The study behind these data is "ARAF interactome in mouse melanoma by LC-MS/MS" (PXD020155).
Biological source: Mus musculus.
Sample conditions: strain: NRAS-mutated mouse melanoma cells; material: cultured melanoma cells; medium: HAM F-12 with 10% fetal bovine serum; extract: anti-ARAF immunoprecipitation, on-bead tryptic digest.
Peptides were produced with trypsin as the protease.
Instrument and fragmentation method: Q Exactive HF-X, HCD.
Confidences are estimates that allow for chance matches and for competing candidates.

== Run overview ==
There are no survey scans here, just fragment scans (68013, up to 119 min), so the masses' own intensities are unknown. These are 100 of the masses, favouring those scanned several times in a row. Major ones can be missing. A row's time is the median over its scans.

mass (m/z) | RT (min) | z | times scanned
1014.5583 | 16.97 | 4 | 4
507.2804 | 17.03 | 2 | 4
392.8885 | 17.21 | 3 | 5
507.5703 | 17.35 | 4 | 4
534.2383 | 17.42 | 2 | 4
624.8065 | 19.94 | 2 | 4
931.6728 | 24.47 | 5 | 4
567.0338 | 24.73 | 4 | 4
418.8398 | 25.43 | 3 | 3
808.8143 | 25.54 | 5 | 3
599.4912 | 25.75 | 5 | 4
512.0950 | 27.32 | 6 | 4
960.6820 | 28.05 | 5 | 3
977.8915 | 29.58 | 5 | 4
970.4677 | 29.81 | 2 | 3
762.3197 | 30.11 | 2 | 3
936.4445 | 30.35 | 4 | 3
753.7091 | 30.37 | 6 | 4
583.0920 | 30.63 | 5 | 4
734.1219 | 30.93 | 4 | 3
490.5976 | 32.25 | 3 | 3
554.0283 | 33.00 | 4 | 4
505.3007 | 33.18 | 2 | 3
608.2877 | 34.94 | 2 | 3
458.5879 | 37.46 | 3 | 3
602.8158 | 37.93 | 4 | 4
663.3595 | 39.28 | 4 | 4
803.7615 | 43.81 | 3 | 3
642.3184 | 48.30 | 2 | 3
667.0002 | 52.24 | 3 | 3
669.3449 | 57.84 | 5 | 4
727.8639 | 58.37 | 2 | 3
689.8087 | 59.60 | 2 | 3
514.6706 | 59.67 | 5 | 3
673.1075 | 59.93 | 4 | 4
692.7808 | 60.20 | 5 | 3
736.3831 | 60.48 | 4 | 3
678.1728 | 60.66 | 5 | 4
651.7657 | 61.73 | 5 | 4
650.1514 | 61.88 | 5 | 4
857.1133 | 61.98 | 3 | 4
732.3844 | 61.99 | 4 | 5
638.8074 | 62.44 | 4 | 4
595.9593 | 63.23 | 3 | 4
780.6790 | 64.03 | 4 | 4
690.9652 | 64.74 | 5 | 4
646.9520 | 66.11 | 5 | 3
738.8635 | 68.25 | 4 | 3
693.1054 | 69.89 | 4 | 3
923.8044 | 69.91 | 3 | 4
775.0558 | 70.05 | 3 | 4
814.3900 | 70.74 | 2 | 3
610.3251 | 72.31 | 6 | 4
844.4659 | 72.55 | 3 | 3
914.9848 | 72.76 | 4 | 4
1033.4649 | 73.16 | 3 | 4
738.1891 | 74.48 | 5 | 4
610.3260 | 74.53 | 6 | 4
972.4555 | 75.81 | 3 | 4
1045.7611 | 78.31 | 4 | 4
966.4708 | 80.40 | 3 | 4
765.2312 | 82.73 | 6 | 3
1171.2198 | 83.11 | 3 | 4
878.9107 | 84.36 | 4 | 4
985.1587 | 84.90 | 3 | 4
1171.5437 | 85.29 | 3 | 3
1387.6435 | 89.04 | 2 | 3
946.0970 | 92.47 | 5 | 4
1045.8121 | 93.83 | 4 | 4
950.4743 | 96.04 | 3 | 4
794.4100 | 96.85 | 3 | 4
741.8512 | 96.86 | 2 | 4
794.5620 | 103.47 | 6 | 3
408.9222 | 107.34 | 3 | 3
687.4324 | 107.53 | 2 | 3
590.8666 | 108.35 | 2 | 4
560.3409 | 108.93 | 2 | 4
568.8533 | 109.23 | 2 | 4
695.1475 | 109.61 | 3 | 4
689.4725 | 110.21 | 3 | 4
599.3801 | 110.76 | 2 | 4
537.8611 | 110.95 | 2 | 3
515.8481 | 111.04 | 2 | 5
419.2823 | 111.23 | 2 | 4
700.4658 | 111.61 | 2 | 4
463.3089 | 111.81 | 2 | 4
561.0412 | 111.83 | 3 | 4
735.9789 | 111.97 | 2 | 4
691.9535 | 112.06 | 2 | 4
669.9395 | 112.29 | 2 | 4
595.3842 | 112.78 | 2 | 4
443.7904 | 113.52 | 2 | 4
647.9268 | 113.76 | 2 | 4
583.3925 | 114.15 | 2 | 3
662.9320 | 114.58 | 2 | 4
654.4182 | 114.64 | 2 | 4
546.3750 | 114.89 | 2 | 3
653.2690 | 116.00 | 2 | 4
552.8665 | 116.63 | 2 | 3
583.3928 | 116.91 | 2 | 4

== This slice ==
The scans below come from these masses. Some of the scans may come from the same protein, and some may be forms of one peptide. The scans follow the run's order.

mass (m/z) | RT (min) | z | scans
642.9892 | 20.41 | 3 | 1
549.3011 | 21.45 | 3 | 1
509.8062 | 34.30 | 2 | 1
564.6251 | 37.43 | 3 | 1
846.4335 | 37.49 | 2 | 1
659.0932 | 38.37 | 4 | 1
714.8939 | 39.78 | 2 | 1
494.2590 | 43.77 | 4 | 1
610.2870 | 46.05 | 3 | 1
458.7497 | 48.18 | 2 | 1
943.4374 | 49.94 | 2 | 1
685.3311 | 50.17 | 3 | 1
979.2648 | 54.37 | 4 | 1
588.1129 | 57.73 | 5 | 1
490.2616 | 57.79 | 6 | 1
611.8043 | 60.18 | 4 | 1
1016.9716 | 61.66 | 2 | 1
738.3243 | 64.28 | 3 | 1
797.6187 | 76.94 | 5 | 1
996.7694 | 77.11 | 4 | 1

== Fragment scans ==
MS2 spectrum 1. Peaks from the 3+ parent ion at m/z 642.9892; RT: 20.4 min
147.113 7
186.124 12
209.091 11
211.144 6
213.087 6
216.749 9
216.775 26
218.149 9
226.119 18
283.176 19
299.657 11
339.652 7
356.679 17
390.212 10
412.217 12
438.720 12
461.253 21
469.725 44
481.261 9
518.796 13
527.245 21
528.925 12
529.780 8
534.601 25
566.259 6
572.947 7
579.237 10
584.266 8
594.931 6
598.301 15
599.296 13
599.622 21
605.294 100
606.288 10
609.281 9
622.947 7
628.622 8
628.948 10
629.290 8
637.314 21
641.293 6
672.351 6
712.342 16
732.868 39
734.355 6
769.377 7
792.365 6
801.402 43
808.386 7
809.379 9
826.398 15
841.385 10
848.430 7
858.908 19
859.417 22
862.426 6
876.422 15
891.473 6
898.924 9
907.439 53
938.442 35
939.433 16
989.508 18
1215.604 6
Call: IPDHPRSSVPENHAQSR (0.99)
Protein: Serine/arginine repetitive matrix protein 2 (Srrm2, Q8BTI8)
Peak assignments: 211.14 -> b2 | 213.09 -> int PD | 299.66 -> y5 2+ | 356.68 -> y6 2+ | 390.21 -> y3 | 461.25 -> y4 | 469.73 -> y8 2+ | 534.60 -> y14 3+ | 598.30 -> y5 | 599.30 -> b11-H2O 2+ | 605.29 -> y16 3+ | 606.29 -> y11 2+ | 637.31 -> precursor-NH3 3+ | 712.34 -> y6 | 732.87 -> y13 2+ | 769.38 -> b14 2+ | 801.40 -> y14 2+ | 841.39 -> y7 | 858.91 -> y15 2+ | 859.42 -> y15 2+ isotope | 898.92 -> y16-NH3 2+ | 907.44 -> y16 2+ | 938.44 -> y8 | 989.51 -> b9 | 1215.60 -> b11

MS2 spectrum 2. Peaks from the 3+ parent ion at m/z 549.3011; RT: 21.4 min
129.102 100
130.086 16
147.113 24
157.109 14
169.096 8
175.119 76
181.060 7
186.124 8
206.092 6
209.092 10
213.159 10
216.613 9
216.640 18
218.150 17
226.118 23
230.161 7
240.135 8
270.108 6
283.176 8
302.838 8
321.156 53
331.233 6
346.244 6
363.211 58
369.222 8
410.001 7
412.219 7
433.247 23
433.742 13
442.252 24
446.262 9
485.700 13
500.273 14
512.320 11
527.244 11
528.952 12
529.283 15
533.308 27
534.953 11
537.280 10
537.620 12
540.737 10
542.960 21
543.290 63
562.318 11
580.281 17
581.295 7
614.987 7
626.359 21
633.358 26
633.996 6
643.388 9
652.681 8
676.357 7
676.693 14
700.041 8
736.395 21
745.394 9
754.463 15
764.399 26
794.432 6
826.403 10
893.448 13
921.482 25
Call: RPNPDILDHERKR (0.90)
Protein: Serine/arginine repetitive matrix protein 2 (Srrm2, Q8BTI8)
Peak assignments: 157.11 -> y1-H2O | 175.12 -> y1 | 230.16 -> y3 2+ | 363.21 -> y5 2+ | 412.22 -> y6-NH3 2+ | 543.29 -> precursor-H2O 3+ | 580.28 -> b5 | 736.40 -> b12 2+ | 745.39 -> y12 2+ | 921.48 -> b8

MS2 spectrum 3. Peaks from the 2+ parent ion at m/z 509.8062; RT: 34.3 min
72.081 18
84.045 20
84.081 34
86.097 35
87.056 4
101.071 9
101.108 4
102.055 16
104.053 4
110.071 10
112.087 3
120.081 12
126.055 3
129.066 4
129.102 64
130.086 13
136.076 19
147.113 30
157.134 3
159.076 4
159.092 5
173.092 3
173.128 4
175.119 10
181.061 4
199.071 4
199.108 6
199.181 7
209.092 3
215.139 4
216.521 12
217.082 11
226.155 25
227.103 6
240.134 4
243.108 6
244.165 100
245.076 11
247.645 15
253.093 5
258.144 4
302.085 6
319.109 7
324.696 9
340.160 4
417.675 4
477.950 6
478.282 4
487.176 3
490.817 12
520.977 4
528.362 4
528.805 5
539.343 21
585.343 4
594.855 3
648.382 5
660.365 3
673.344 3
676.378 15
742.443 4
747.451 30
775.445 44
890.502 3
Call: ASIRTFVPK (0.99)
Protein: RNA cytosine C(5)-methyltransferase NSUN2 (Nsun2, Q1HFZ0)
Peak assignments: 72.08 -> immonium V | 84.08 -> immonium K-NH3 | 86.10 -> immonium L/I | 101.11 -> immonium K | 112.09 -> immonium R-NH3 | 120.08 -> immonium F | 129.10 -> y1-H2O | 130.09 -> y1-NH3 | 147.11 -> y1 | 159.08 -> b2 | 226.16 -> y2-H2O | 244.17 -> y2 | 648.38 -> a6 | 676.38 -> b6 | 747.45 -> y6 | 775.45 -> b7

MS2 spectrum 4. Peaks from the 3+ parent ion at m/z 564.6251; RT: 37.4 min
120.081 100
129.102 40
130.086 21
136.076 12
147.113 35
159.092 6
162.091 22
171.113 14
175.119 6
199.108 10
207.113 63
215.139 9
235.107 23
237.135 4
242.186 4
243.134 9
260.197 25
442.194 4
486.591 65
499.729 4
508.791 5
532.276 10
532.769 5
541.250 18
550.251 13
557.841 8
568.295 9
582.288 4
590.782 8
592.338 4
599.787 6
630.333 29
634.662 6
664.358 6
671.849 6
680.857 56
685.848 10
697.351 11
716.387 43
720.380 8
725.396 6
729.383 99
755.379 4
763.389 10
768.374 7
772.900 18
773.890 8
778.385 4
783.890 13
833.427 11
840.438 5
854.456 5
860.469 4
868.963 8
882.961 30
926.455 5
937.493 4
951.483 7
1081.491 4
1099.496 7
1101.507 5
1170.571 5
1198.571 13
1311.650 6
Call: FSPTQDRPESSTVLK (0.99)
Protein: Serine/arginine repetitive matrix protein 2 (Srrm2, Q8BTI8)
Peak assignments: 120.08 -> immonium F | 129.10 -> y1-H2O | 130.09 -> y1-NH3 | 147.11 -> y1 | 171.11 -> int PT-CO | 199.11 -> int PT | 207.11 -> a2 | 235.11 -> b2 | 242.19 -> y2-H2O | 260.20 -> y2 | 442.19 -> int PTQD | 486.59 -> y13 3+ | 508.79 -> y9 2+ | 630.33 -> y11 2+ | 671.85 -> y12-H2O 2+ | 680.86 -> y12 2+ | 720.38 -> y13-H2O 2+ | 729.38 -> y13 2+ | 772.90 -> y14 2+ | 860.47 -> y8

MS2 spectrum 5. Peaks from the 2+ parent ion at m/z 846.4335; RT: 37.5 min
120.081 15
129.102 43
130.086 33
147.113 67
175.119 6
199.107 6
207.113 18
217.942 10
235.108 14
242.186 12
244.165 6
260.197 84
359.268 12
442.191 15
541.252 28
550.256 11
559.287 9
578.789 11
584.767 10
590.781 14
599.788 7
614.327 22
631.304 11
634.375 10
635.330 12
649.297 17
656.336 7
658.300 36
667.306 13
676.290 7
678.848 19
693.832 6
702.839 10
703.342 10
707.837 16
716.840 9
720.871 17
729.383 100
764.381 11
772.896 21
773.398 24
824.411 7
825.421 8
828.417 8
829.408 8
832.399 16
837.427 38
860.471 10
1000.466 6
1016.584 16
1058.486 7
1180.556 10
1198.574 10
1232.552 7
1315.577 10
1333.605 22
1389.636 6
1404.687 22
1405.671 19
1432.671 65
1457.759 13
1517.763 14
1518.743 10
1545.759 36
Same neutral mass as scan 4, in a different charge state and at about the same time. The peaks in common include scan 4's b2, y1, y2, y8, y13 2+ and y14 2+.
Call: FSPTQDRPESSTVLK (0.99)
Protein: Serine/arginine repetitive matrix protein 2 (Srrm2, Q8BTI8)
Peak assignments: 120.08 -> immonium F | 129.10 -> y1-H2O | 130.09 -> y1-NH3 | 147.11 -> y1 | 199.11 -> int PT | 207.11 -> a2 | 235.11 -> b2 | 242.19 -> y2-H2O | 260.20 -> y2 | 359.27 -> y3 | 442.19 -> int PTQD | 634.38 -> y6 | 658.30 -> b12-H2O 2+ | 667.31 -> b12 2+ | 676.29 -> b6 | 707.84 -> b13-H2O 2+ | 716.84 -> b13 2+ | 720.87 -> y13-NH3 2+ | 729.38 -> y13 2+ | 764.38 -> b14-H2O 2+ | 772.90 -> y14 2+ | 773.40 -> y14 2+ isotope | 832.40 -> b7 | 837.43 -> precursor-H2O 2+ | 860.47 -> y8 | 1016.58 -> y9 | 1058.49 -> b9 | 1232.55 -> b11 | 1315.58 -> b12-H2O | 1333.61 -> b12 | 1432.67 -> b13 | 1457.76 -> y13 | 1517.76 -> a14 | 1545.76 -> b14

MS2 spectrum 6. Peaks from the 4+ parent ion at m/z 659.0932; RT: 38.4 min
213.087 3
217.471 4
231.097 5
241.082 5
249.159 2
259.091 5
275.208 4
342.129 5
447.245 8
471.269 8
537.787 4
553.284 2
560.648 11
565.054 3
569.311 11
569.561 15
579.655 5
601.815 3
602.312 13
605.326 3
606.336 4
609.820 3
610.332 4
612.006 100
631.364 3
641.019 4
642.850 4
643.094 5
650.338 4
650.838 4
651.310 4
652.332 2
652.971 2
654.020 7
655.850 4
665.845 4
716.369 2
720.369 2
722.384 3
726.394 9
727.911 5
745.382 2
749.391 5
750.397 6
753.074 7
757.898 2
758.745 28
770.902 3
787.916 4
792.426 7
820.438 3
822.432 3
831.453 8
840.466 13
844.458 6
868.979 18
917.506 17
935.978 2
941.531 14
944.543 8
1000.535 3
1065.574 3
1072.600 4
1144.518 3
Call: EETPGQRPVVTETHQLAELNEKK (0.99)
Protein: Serine/arginine repetitive matrix protein 2 (Srrm2, Q8BTI8)
Peak assignments: 231.10 -> a2 | 241.08 -> b2-H2O | 259.09 -> b2 | 275.21 -> y2 | 342.13 -> b3-H2O | 569.31 -> y20 4+ | 569.56 -> y20 4+ isotope | 605.33 -> y10 2+ | 655.85 -> y11 2+ | 720.37 -> y12 2+ | 726.39 -> y19 3+ | 758.75 -> y20 3+ | 770.90 -> y13 2+ | 792.43 -> y21 3+ | 820.44 -> y14 2+ | 831.45 -> y7 | 944.54 -> y8 | 1072.60 -> y9

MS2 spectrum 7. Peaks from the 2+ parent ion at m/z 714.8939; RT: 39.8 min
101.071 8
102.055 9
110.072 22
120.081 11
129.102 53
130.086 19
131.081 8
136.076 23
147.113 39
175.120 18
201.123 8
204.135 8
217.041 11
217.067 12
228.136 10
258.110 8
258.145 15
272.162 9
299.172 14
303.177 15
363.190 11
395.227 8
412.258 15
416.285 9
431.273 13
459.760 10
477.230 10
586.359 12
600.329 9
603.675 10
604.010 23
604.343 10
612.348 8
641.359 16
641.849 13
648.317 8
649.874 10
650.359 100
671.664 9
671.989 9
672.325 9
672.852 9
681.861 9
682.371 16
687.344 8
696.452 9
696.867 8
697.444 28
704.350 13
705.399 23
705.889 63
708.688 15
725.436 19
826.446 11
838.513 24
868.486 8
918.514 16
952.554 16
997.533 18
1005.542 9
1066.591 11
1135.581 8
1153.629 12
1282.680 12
Call: ELRNVLLNNSEK (0.99)
Protein: RNA cytosine C(5)-methyltransferase NSUN2 (Nsun2, Q1HFZ0)
Peak assignments: 102.06 -> a1 | 129.10 -> y1-H2O | 130.09 -> y1-NH3 | 147.11 -> y1 | 258.15 -> y2-H2O | 363.19 -> y3 | 477.23 -> y4 | 612.35 -> b5 | 641.36 -> y11-H2O 2+ | 641.85 -> b11 2+ | 687.34 -> y6-NH3 | 704.35 -> y6 | 705.89 -> precursor-H2O 2+ | 725.44 -> b6 | 838.51 -> b7 | 952.55 -> b8 | 1066.59 -> b9 | 1153.63 -> b10 | 1282.68 -> b11

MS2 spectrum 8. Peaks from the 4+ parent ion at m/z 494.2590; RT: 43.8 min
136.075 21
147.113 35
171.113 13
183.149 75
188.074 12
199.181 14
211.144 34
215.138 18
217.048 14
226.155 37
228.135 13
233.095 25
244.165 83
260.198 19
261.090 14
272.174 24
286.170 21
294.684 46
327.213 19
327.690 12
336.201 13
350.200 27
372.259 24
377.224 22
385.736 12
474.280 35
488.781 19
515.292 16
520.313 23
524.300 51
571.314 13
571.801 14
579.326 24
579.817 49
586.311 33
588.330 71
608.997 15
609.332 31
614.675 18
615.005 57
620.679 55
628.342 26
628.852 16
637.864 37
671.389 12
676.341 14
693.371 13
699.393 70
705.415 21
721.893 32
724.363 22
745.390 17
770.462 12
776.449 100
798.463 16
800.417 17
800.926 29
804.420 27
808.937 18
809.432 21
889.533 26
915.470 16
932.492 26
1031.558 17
Call: MELGTPLRHSGSTSPYLK (0.90)
Protein: Serine/arginine repetitive matrix protein 2 (Srrm2, Q8BTI8)
Peak assignments: 136.08 -> immonium Y | 147.11 -> y1 | 233.10 -> a2 | 260.20 -> y2 | 261.09 -> b2 | 520.31 -> y4 | 721.89 -> y13 2+ | 724.36 -> b7-H2O | 800.93 -> y15 2+
Further peaks fit a co-eluting peptide: LGRFPQVQAFVRSDKPK/4 at m/z 494.03, with 171.11 -> b2 | 244.17 -> y2 | 327.21 -> b3 | 372.26 -> y3 | 474.28 -> b4 | 699.39 -> b6 | 798.46 -> b7

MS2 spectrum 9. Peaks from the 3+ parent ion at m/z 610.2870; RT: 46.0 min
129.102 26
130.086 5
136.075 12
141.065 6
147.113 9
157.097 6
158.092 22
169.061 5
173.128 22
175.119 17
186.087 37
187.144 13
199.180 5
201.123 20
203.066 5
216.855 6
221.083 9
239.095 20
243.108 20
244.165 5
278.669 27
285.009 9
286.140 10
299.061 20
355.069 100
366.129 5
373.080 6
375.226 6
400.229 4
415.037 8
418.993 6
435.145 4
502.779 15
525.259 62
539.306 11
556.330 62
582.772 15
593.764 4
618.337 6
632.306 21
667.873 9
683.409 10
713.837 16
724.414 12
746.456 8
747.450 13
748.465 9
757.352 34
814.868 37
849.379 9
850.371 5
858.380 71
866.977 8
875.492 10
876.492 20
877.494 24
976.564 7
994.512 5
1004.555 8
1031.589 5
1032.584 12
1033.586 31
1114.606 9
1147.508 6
Call: ISDSYVDGSSFDPQRR (0.99)
Protein: Serine/arginine repetitive matrix protein 2 (Srrm2, Q8BTI8)
Peak assignments: 136.08 -> immonium Y | 158.09 -> y1-NH3 | 173.13 -> a2 | 175.12 -> y1 | 201.12 -> b2 | 203.07 -> int SD | 278.67 -> y4 2+ | 366.13 -> int DSY | 525.26 -> y9 2+ | 539.31 -> y4-NH3 | 556.33 -> y4 | 582.77 -> y10 2+ | 632.31 -> y11 2+ | 713.84 -> y12 2+ | 757.35 -> y13 2+ | 814.87 -> y14 2+ | 849.38 -> y15-H2O 2+ | 858.38 -> y15 2+ | 1147.51 -> y10-NH3

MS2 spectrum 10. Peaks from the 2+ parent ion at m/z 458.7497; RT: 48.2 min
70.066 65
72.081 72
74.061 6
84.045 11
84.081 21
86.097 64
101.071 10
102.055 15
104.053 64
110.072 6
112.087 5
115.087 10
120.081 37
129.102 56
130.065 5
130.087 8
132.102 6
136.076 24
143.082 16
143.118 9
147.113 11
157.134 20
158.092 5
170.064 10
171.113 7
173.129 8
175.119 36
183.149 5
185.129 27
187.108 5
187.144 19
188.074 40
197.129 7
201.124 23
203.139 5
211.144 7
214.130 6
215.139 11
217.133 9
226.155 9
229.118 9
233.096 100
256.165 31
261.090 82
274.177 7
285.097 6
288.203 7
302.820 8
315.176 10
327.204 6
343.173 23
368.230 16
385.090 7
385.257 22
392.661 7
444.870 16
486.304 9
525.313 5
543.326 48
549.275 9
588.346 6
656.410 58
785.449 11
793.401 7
Call: MELGTPLR (0.99)
Protein: Serine/arginine repetitive matrix protein 2 (Srrm2, Q8BTI8)
Peak assignments: 70.07 -> immonium P | 74.06 -> immonium T | 84.05 -> immonium E-H2O | 86.10 -> immonium L/I | 102.06 -> immonium E | 104.05 -> immonium M | 112.09 -> immonium R-NH3 | 143.12 -> int LG-CO | 158.09 -> y1-NH3 | 171.11 -> int LG | 175.12 -> y1 | 183.15 -> int PL-CO | 211.14 -> int PL | 233.10 -> a2 | 261.09 -> b2 | 288.20 -> y2 | 368.23 -> y3-NH3 | 385.26 -> y3 | 486.30 -> y4 | 525.31 -> y5-H2O | 543.33 -> y5 | 656.41 -> y6 | 785.45 -> y7

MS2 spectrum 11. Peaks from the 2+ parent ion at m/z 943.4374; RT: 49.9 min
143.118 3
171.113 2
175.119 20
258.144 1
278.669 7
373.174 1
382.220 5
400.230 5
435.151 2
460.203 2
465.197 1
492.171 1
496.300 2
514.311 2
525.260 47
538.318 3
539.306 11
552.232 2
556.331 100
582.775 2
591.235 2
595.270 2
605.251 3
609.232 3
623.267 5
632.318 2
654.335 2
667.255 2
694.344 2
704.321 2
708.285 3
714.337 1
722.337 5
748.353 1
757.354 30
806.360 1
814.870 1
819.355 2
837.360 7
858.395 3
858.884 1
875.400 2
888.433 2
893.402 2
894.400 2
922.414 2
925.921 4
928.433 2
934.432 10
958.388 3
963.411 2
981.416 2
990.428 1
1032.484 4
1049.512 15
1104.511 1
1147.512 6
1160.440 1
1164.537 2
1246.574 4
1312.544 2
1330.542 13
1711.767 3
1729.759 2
Against scan 9, the neutral mass is about 57.02 Da heavier. The peaks in common include that scan's y1, y4, y9 2+, y10 2+, y13 2+ and y14 2+. Shifted by that mass: scan 9's b2 to 258.14 (b3 here).
Call: GISDSYVDGSSFDPQRR (0.99)
Protein: Serine/arginine repetitive matrix protein 2 (Srrm2, Q8BTI8)
Peak assignments: 143.12 -> a2 | 171.11 -> b2 | 175.12 -> y1 | 258.14 -> b3 | 373.17 -> b4 | 382.22 -> int PQR | 460.20 -> b5 | 465.20 -> int DSYV | 525.26 -> y9 2+ | 538.32 -> y4-H2O | 539.31 -> y4-NH3 | 556.33 -> y4 | 582.78 -> y10 2+ | 595.27 -> a6 | 605.25 -> b6-H2O | 623.27 -> b6 | 654.34 -> y5-NH3 | 694.34 -> a7 | 704.32 -> b7-H2O | 722.34 -> b7 | 748.35 -> y13-H2O 2+ | 757.35 -> y13 2+ | 806.36 -> y14-NH3 2+ | 814.87 -> y14 2+ | 819.36 -> b8-H2O | 837.36 -> b8 | 888.43 -> y7-NH3 | 934.43 -> precursor-H2O 2+ | 963.41 -> b10-H2O | 981.42 -> b10 | 1032.48 -> y9-NH3 | 1049.51 -> y9 | 1147.51 -> y10-NH3 | 1164.54 -> y10 | 1246.57 -> y11-NH3 | 1312.54 -> b13-H2O | 1330.54 -> b13 | 1711.77 -> b16

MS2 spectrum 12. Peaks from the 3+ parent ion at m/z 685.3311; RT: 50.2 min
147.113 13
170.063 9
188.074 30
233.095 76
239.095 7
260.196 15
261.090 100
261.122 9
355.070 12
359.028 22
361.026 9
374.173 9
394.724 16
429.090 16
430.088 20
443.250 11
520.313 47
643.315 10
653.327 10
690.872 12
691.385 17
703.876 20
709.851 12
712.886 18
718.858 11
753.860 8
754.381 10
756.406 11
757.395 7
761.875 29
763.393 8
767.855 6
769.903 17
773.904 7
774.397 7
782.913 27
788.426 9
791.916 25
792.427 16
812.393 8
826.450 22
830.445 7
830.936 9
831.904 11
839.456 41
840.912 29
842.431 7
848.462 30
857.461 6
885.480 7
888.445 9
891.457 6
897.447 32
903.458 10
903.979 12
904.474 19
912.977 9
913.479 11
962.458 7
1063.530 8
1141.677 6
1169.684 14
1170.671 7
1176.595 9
Call: MELGTPLRHSGSTS[Phospho]PYLK (0.35) / MELGTPLRHS[Phospho]GSTSPYLK (0.30) / MELGTPLRHSGS[Phospho]TSPYLK (0.20) / another sequence or form (0.15)
Protein: Serine/arginine repetitive matrix protein 2 (Srrm2, Q8BTI8)
Peak assignments for the first candidate: 147.11 -> y1 | 233.10 -> a2 | 260.20 -> y2 | 261.09 -> b2 | 261.12 -> int PY | 374.17 -> b3 | 520.31 -> y4 | 712.89 -> y13-H3PO4 2+ | 718.86 -> b14-H3PO4 2+ | 761.88 -> y13 2+ | 791.92 -> y15-H3PO4 2+ | 812.39 -> y14 2+ | 831.90 -> y15-H2O 2+ | 840.91 -> y15 2+ | 848.46 -> y16-H3PO4 2+ | 888.45 -> y16-H2O 2+ | 897.45 -> y16 2+ | 912.98 -> y17-H3PO4 2+ | 913.48 -> y17-H3PO4 2+ isotope

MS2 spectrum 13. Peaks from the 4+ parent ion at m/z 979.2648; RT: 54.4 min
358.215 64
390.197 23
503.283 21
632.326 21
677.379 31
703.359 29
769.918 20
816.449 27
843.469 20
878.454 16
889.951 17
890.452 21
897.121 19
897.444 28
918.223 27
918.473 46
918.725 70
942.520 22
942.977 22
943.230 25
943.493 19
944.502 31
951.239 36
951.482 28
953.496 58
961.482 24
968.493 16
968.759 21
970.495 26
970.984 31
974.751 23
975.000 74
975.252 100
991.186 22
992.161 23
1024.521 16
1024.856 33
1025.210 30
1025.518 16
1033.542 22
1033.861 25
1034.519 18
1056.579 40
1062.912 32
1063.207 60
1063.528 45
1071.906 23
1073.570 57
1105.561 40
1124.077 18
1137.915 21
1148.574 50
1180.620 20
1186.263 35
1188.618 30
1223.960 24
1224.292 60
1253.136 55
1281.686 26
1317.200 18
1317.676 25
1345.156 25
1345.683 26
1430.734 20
Call: LMLLEKDVNPGAKEETPGQRPVVTETHQLAELNEK (0.99)
Protein: Serine/arginine repetitive matrix protein 2 (Srrm2, Q8BTI8)
Peak assignments: 358.22 -> b3 | 390.20 -> y3 | 503.28 -> y4 | 632.33 -> y5 | 703.36 -> y6 | 769.92 -> b14 2+ | 816.45 -> y7 | 843.47 -> b7 | 878.45 -> y23 3+ | 942.52 -> b8 | 944.50 -> y8 | 953.50 -> y26 3+ | 974.75 -> precursor-H2O 4+ | 975.00 -> precursor-NH3 4+ | 975.25 -> precursor-NH3 4+ isotope | 1024.52 -> y28 3+ | 1024.86 -> y28 3+ isotope | 1033.54 -> b28 3+ | 1056.58 -> b9 | 1073.57 -> y19 2+ | 1105.56 -> y30 3+ | 1124.08 -> y20 2+ | 1137.92 -> b31 3+ | 1148.57 -> y31 3+ | 1186.26 -> y32 3+ | 1188.62 -> y21 2+ | 1223.96 -> y33 3+ | 1224.29 -> y33 3+ isotope | 1253.14 -> y22 2+ | 1281.69 -> b12 | 1317.20 -> y23 2+

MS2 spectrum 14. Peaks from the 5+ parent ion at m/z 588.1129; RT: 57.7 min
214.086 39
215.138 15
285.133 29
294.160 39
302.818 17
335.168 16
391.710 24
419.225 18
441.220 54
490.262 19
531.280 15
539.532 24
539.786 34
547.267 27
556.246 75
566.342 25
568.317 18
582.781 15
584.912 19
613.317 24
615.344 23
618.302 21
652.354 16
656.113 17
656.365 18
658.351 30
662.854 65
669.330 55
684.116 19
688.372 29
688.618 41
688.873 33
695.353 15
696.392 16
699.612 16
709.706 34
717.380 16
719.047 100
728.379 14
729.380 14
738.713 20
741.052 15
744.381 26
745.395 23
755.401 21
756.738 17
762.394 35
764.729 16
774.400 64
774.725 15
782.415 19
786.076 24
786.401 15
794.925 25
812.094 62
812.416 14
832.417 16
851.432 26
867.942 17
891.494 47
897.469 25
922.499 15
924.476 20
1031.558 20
Call: GEEELRHLEAALVKRPNPDILDHER (0.90)
Protein: Serine/arginine repetitive matrix protein 2 (Srrm2, Q8BTI8)
Peak assignments: 335.17 -> y5 2+ | 391.71 -> y6 2+ | 441.22 -> y3 | 547.27 -> b9 2+ | 556.25 -> y4 | 582.78 -> b10 2+ | 615.34 -> y16 3+ | 618.30 -> b11 2+ | 658.35 -> y17 3+ | 669.33 -> y5 | 719.05 -> b19 3+ | 745.40 -> y12 2+ | 756.74 -> b20 3+ | 782.42 -> y6 | 794.93 -> y13 2+ | 922.50 -> y16 2+

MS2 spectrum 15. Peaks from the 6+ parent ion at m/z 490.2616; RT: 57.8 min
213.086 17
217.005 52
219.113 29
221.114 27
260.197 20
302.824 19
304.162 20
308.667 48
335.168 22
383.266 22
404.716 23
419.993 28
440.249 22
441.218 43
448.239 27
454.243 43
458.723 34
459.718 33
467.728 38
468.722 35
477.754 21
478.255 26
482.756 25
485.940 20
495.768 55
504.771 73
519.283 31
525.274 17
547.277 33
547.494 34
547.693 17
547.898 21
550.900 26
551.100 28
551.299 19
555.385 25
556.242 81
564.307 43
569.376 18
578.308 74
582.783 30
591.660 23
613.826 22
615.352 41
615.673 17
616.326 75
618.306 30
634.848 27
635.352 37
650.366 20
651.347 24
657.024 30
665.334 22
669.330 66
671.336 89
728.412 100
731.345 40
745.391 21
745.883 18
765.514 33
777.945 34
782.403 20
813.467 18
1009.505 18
The same neutral mass as scan 14, in a different charge state and at about the same time. Recurring here: scan 14's b11 2+, y3, y4, y5, y5 2+, y6, y12 2+ and y16 3+.
Call: GEEELRHLEAALVKRPNPDILDHER (0.90)
Protein: Serine/arginine repetitive matrix protein 2 (Srrm2, Q8BTI8)
Peak assignments: 221.11 -> y3 2+ | 304.16 -> y2 | 335.17 -> y5 2+ | 441.22 -> y3 | 547.28 -> b9 2+ | 556.24 -> y4 | 582.78 -> b10 2+ | 591.66 -> y15 3+ | 615.35 -> y16 3+ | 618.31 -> b11 2+ | 669.33 -> y5 | 745.39 -> y12 2+ | 782.40 -> y6

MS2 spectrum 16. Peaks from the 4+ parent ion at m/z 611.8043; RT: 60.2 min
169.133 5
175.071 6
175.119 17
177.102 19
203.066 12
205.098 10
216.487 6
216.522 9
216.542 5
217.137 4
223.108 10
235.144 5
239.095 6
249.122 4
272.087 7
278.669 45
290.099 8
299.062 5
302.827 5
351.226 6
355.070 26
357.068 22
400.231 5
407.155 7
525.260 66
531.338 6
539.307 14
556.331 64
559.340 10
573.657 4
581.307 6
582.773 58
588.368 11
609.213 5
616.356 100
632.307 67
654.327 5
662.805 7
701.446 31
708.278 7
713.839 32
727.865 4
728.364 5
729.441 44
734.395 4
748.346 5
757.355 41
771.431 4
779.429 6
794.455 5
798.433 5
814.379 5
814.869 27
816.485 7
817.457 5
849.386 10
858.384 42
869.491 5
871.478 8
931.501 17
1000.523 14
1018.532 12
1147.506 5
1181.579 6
Against scan 11, the neutral mass is about 558.33 Da heavier. Shared peaks include that scan's y1, y4, y9 2+, y10 2+, y13 2+ and y14 2+. Moved by the same mass: scan 11's b2 to 729.44 (b7 here), b4 to 931.50 (b9 here), b5 to 1018.53 (b10 here).
Call: LRAAFGISDSYVDGSSFDPQRR (0.99)
Protein: Serine/arginine repetitive matrix protein 2 (Srrm2, Q8BTI8)
Peak assignments: 175.07 -> int SS | 175.12 -> y1 | 177.10 -> int FG-CO | 203.07 -> int SD | 205.10 -> int FG | 272.09 -> int SDS-H2O | 278.67 -> y4 2+ | 290.10 -> int SDS | 400.23 -> b8-NH3 2+ | 525.26 -> y9 2+ | 531.34 -> a5 | 539.31 -> y4-NH3 | 556.33 -> y4 | 559.34 -> b5 | 582.77 -> y10 2+ | 616.36 -> b6 | 632.31 -> y11 2+ | 654.33 -> y5-NH3 | 701.45 -> a7 | 713.84 -> y12 2+ | 729.44 -> b7 | 748.35 -> y13-H2O 2+ | 757.36 -> y13 2+ | 814.87 -> y14 2+ | 849.39 -> y15-H2O 2+ | 858.38 -> y15 2+ | 931.50 -> b9 | 1000.52 -> b10-H2O | 1018.53 -> b10 | 1147.51 -> y10-NH3

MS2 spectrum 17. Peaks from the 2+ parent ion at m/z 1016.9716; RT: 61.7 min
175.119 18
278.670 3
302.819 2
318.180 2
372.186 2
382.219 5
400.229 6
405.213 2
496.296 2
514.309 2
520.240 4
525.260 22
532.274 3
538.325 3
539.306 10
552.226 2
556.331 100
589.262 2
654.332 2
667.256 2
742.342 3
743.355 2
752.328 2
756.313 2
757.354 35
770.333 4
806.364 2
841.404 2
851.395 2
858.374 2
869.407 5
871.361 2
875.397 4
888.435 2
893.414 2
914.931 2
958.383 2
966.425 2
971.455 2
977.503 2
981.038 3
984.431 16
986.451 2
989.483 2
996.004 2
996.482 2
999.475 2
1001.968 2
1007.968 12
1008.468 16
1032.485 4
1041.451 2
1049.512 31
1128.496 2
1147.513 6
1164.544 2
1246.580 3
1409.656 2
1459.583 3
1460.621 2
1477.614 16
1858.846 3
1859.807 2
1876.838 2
Compared with scan 11, the neutral mass is about 147.07 Da heavier. The peaks in common include that scan's y1, y4, y9, y9 2+, y10 and y13 2+. Shifted by that mass: scan 11's b2 to 318.18 (b3 here), b3 to 405.21 (b4 here), b4 to 520.24 (b5 here), b6 to 770.33 (b7 here), b7 to 869.41 (b8 here).
Call: FGISDSYVDGSSFDPQRR (0.99)
Protein: Serine/arginine repetitive matrix protein 2 (Srrm2, Q8BTI8)
Peak assignments: 175.12 -> y1 | 318.18 -> b3 | 382.22 -> int PQR | 405.21 -> b4 | 520.24 -> b5 | 525.26 -> y9 2+ | 539.31 -> y4-NH3 | 556.33 -> y4 | 589.26 -> b6-H2O | 654.33 -> y5-NH3 | 742.34 -> a7 | 752.33 -> b7-H2O | 757.35 -> y13 2+ | 770.33 -> b7 | 841.40 -> a8 | 851.40 -> b8-H2O | 869.41 -> b8 | 888.44 -> y7-NH3 | 914.93 -> y16 2+ | 966.43 -> b9-H2O | 984.43 -> b9 | 1007.97 -> precursor-H2O 2+ | 1008.47 -> precursor-NH3 2+ | 1032.49 -> y9-NH3 | 1041.45 -> b10 | 1049.51 -> y9 | 1147.51 -> y10-NH3 | 1164.54 -> y10 | 1246.58 -> y11-NH3 | 1409.66 -> y12-NH3 | 1477.61 -> b14

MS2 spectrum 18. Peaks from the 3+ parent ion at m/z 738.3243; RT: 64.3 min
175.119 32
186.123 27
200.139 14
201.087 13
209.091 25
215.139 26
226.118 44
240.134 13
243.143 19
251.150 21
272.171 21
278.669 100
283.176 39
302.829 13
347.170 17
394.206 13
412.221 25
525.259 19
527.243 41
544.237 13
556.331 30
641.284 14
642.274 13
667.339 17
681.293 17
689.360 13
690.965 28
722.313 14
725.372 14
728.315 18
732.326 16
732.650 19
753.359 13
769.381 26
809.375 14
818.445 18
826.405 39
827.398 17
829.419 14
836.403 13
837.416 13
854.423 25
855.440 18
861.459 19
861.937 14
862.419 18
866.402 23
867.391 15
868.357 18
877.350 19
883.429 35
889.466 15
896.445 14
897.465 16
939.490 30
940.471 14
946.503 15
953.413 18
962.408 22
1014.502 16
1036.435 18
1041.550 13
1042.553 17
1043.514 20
Call: AAFGISDSYVDGSSFDPQRR + a calcium ion in place of two protons (+37.947 Da) (site open) (0.40) / another sequence or form (0.60)
Protein: Serine/arginine repetitive matrix protein 2 (Srrm2, Q8BTI8), if the peptide is right
Peak assignments: 175.12 -> y1 | 278.67 -> y4 2+ | 347.17 -> b4 | 525.26 -> y9 2+ | 556.33 -> y4 | 642.27 -> y11-H2O 2+ | 690.97 -> y18 3+ | 732.33 -> precursor-H2O 3+ | 732.65 -> precursor-NH3 3+ | 868.36 -> y15-H2O 2+ | 877.35 -> y15 2+ | 953.41 -> y17-H2O 2+ | 962.41 -> y17 2+

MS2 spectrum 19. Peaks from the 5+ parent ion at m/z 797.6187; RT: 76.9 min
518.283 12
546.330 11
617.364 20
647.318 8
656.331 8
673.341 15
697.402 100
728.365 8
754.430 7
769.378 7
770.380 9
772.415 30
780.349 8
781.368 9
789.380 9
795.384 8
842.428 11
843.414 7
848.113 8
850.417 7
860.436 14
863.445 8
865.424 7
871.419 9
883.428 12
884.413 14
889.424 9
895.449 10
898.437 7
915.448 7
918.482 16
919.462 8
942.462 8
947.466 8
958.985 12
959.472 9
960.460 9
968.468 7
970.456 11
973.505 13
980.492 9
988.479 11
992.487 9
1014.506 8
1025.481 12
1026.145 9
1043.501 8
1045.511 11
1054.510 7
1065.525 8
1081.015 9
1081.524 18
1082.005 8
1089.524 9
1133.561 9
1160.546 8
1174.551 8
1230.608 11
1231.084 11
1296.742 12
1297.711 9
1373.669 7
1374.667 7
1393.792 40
Call: FHQFLVSETESGNISRQEAVSMIPPLLLNVEPHHK (0.90)
Protein: RNA cytosine C(5)-methyltransferase NSUN2 (Nsun2, Q1HFZ0)
Peak assignments: 518.28 -> y4 | 647.32 -> y5 | 673.34 -> b5 | 697.40 -> y12 2+ | 772.42 -> b6 | 795.38 -> b14 2+ | 842.43 -> b7-NH3 | 843.41 -> y7-NH3 | 860.44 -> y7 | 973.51 -> y8 | 988.48 -> b8 | 1045.51 -> b18 2+ | 1081.02 -> b19 2+ | 1081.52 -> b19 2+ isotope | 1089.52 -> b9 | 1231.08 -> b22-NH3 2+ | 1296.74 -> y11 | 1393.79 -> y12

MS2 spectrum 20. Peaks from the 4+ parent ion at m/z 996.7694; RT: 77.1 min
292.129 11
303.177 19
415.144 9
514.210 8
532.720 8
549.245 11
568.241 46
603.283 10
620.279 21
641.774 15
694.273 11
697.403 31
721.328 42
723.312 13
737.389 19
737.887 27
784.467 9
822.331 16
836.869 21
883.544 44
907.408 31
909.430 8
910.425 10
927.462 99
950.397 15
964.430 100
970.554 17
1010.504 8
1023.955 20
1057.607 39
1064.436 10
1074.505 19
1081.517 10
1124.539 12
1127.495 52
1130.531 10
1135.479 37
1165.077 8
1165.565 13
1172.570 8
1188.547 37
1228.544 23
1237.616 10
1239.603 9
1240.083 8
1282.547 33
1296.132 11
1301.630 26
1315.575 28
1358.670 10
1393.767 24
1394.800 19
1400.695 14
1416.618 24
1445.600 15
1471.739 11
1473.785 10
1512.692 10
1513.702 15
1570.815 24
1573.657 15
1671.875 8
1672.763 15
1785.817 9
Call: FHQFLVSETESGNISRQEAVSMIPPLLLNVEPHHK (0.60) / another sequence or form (0.40)
Protein: RNA cytosine C(5)-methyltransferase NSUN2 (Nsun2, Q1HFZ0), if the peptide is right
Peak assignments: 697.40 -> y12 2+ | 1130.53 -> b20 2+ | 1165.08 -> b21-H2O 2+ | 1165.57 -> b21-NH3 2+ | 1239.60 -> b22 2+ | 1296.13 -> b23 2+

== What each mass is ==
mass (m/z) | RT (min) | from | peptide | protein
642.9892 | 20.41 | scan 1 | IPDHPRSSVPENHAQSR | Srrm2
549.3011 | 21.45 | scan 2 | RPNPDILDHERKR | Srrm2
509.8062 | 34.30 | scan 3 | ASIRTFVPK | Nsun2
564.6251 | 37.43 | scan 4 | FSPTQDRPESSTVLK | Srrm2
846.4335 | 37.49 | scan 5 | FSPTQDRPESSTVLK | Srrm2
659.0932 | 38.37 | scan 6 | EETPGQRPVVTETHQLAELNEKK | Srrm2
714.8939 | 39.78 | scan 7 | ELRNVLLNNSEK | Nsun2
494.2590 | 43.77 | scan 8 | MELGTPLRHSGSTSPYLK | Srrm2
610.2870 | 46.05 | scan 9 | ISDSYVDGSSFDPQRR | Srrm2
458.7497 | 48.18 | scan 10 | MELGTPLR | Srrm2
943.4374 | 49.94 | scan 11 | GISDSYVDGSSFDPQRR | Srrm2
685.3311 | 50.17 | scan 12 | MELGTPLRHSGSTS[Phospho]PYLK (site uncertain) | Srrm2
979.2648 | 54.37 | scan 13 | LMLLEKDVNPGAKEETPGQRPVVTETHQLAELNEK | Srrm2
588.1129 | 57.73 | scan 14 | GEEELRHLEAALVKRPNPDILDHER | Srrm2
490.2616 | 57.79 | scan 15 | GEEELRHLEAALVKRPNPDILDHER | Srrm2
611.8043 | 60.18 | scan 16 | LRAAFGISDSYVDGSSFDPQRR | Srrm2
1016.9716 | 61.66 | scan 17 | FGISDSYVDGSSFDPQRR | Srrm2
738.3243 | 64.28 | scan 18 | AAFGISDSYVDGSSFDPQRR with a calcium ion in place of two protons (+37.947 Da); the site is not settled (only a guess) | Srrm2, if the peptide is right
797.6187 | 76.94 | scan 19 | FHQFLVSETESGNISRQEAVSMIPPLLLNVEPHHK | Nsun2
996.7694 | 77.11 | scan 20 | FHQFLVSETESGNISRQEAVSMIPPLLLNVEPHHK (uncertain) | Nsun2, if the peptide is right

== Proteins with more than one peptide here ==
- Scans 1, 2, 4, 5, 6, 8, 9, 10, 11, 12, 13, 14, 15, 16 and 17: 12 peptides of Serine/arginine repetitive matrix protein 2 (Srrm2, Q8BTI8). These scans cover residues 38-64, 96-131, 135-156, 951-968, 1150-1164 and 2116-2132 of its 2703 residues. Scan 18 may belong here too.
- Scans 3, 7 and 19: 3 peptides of RNA cytosine C(5)-methyltransferase NSUN2 (Nsun2, Q1HFZ0). These scans cover residues 145-179, 565-576 and 683-691 of its 757 residues. Scan 20 may belong here too.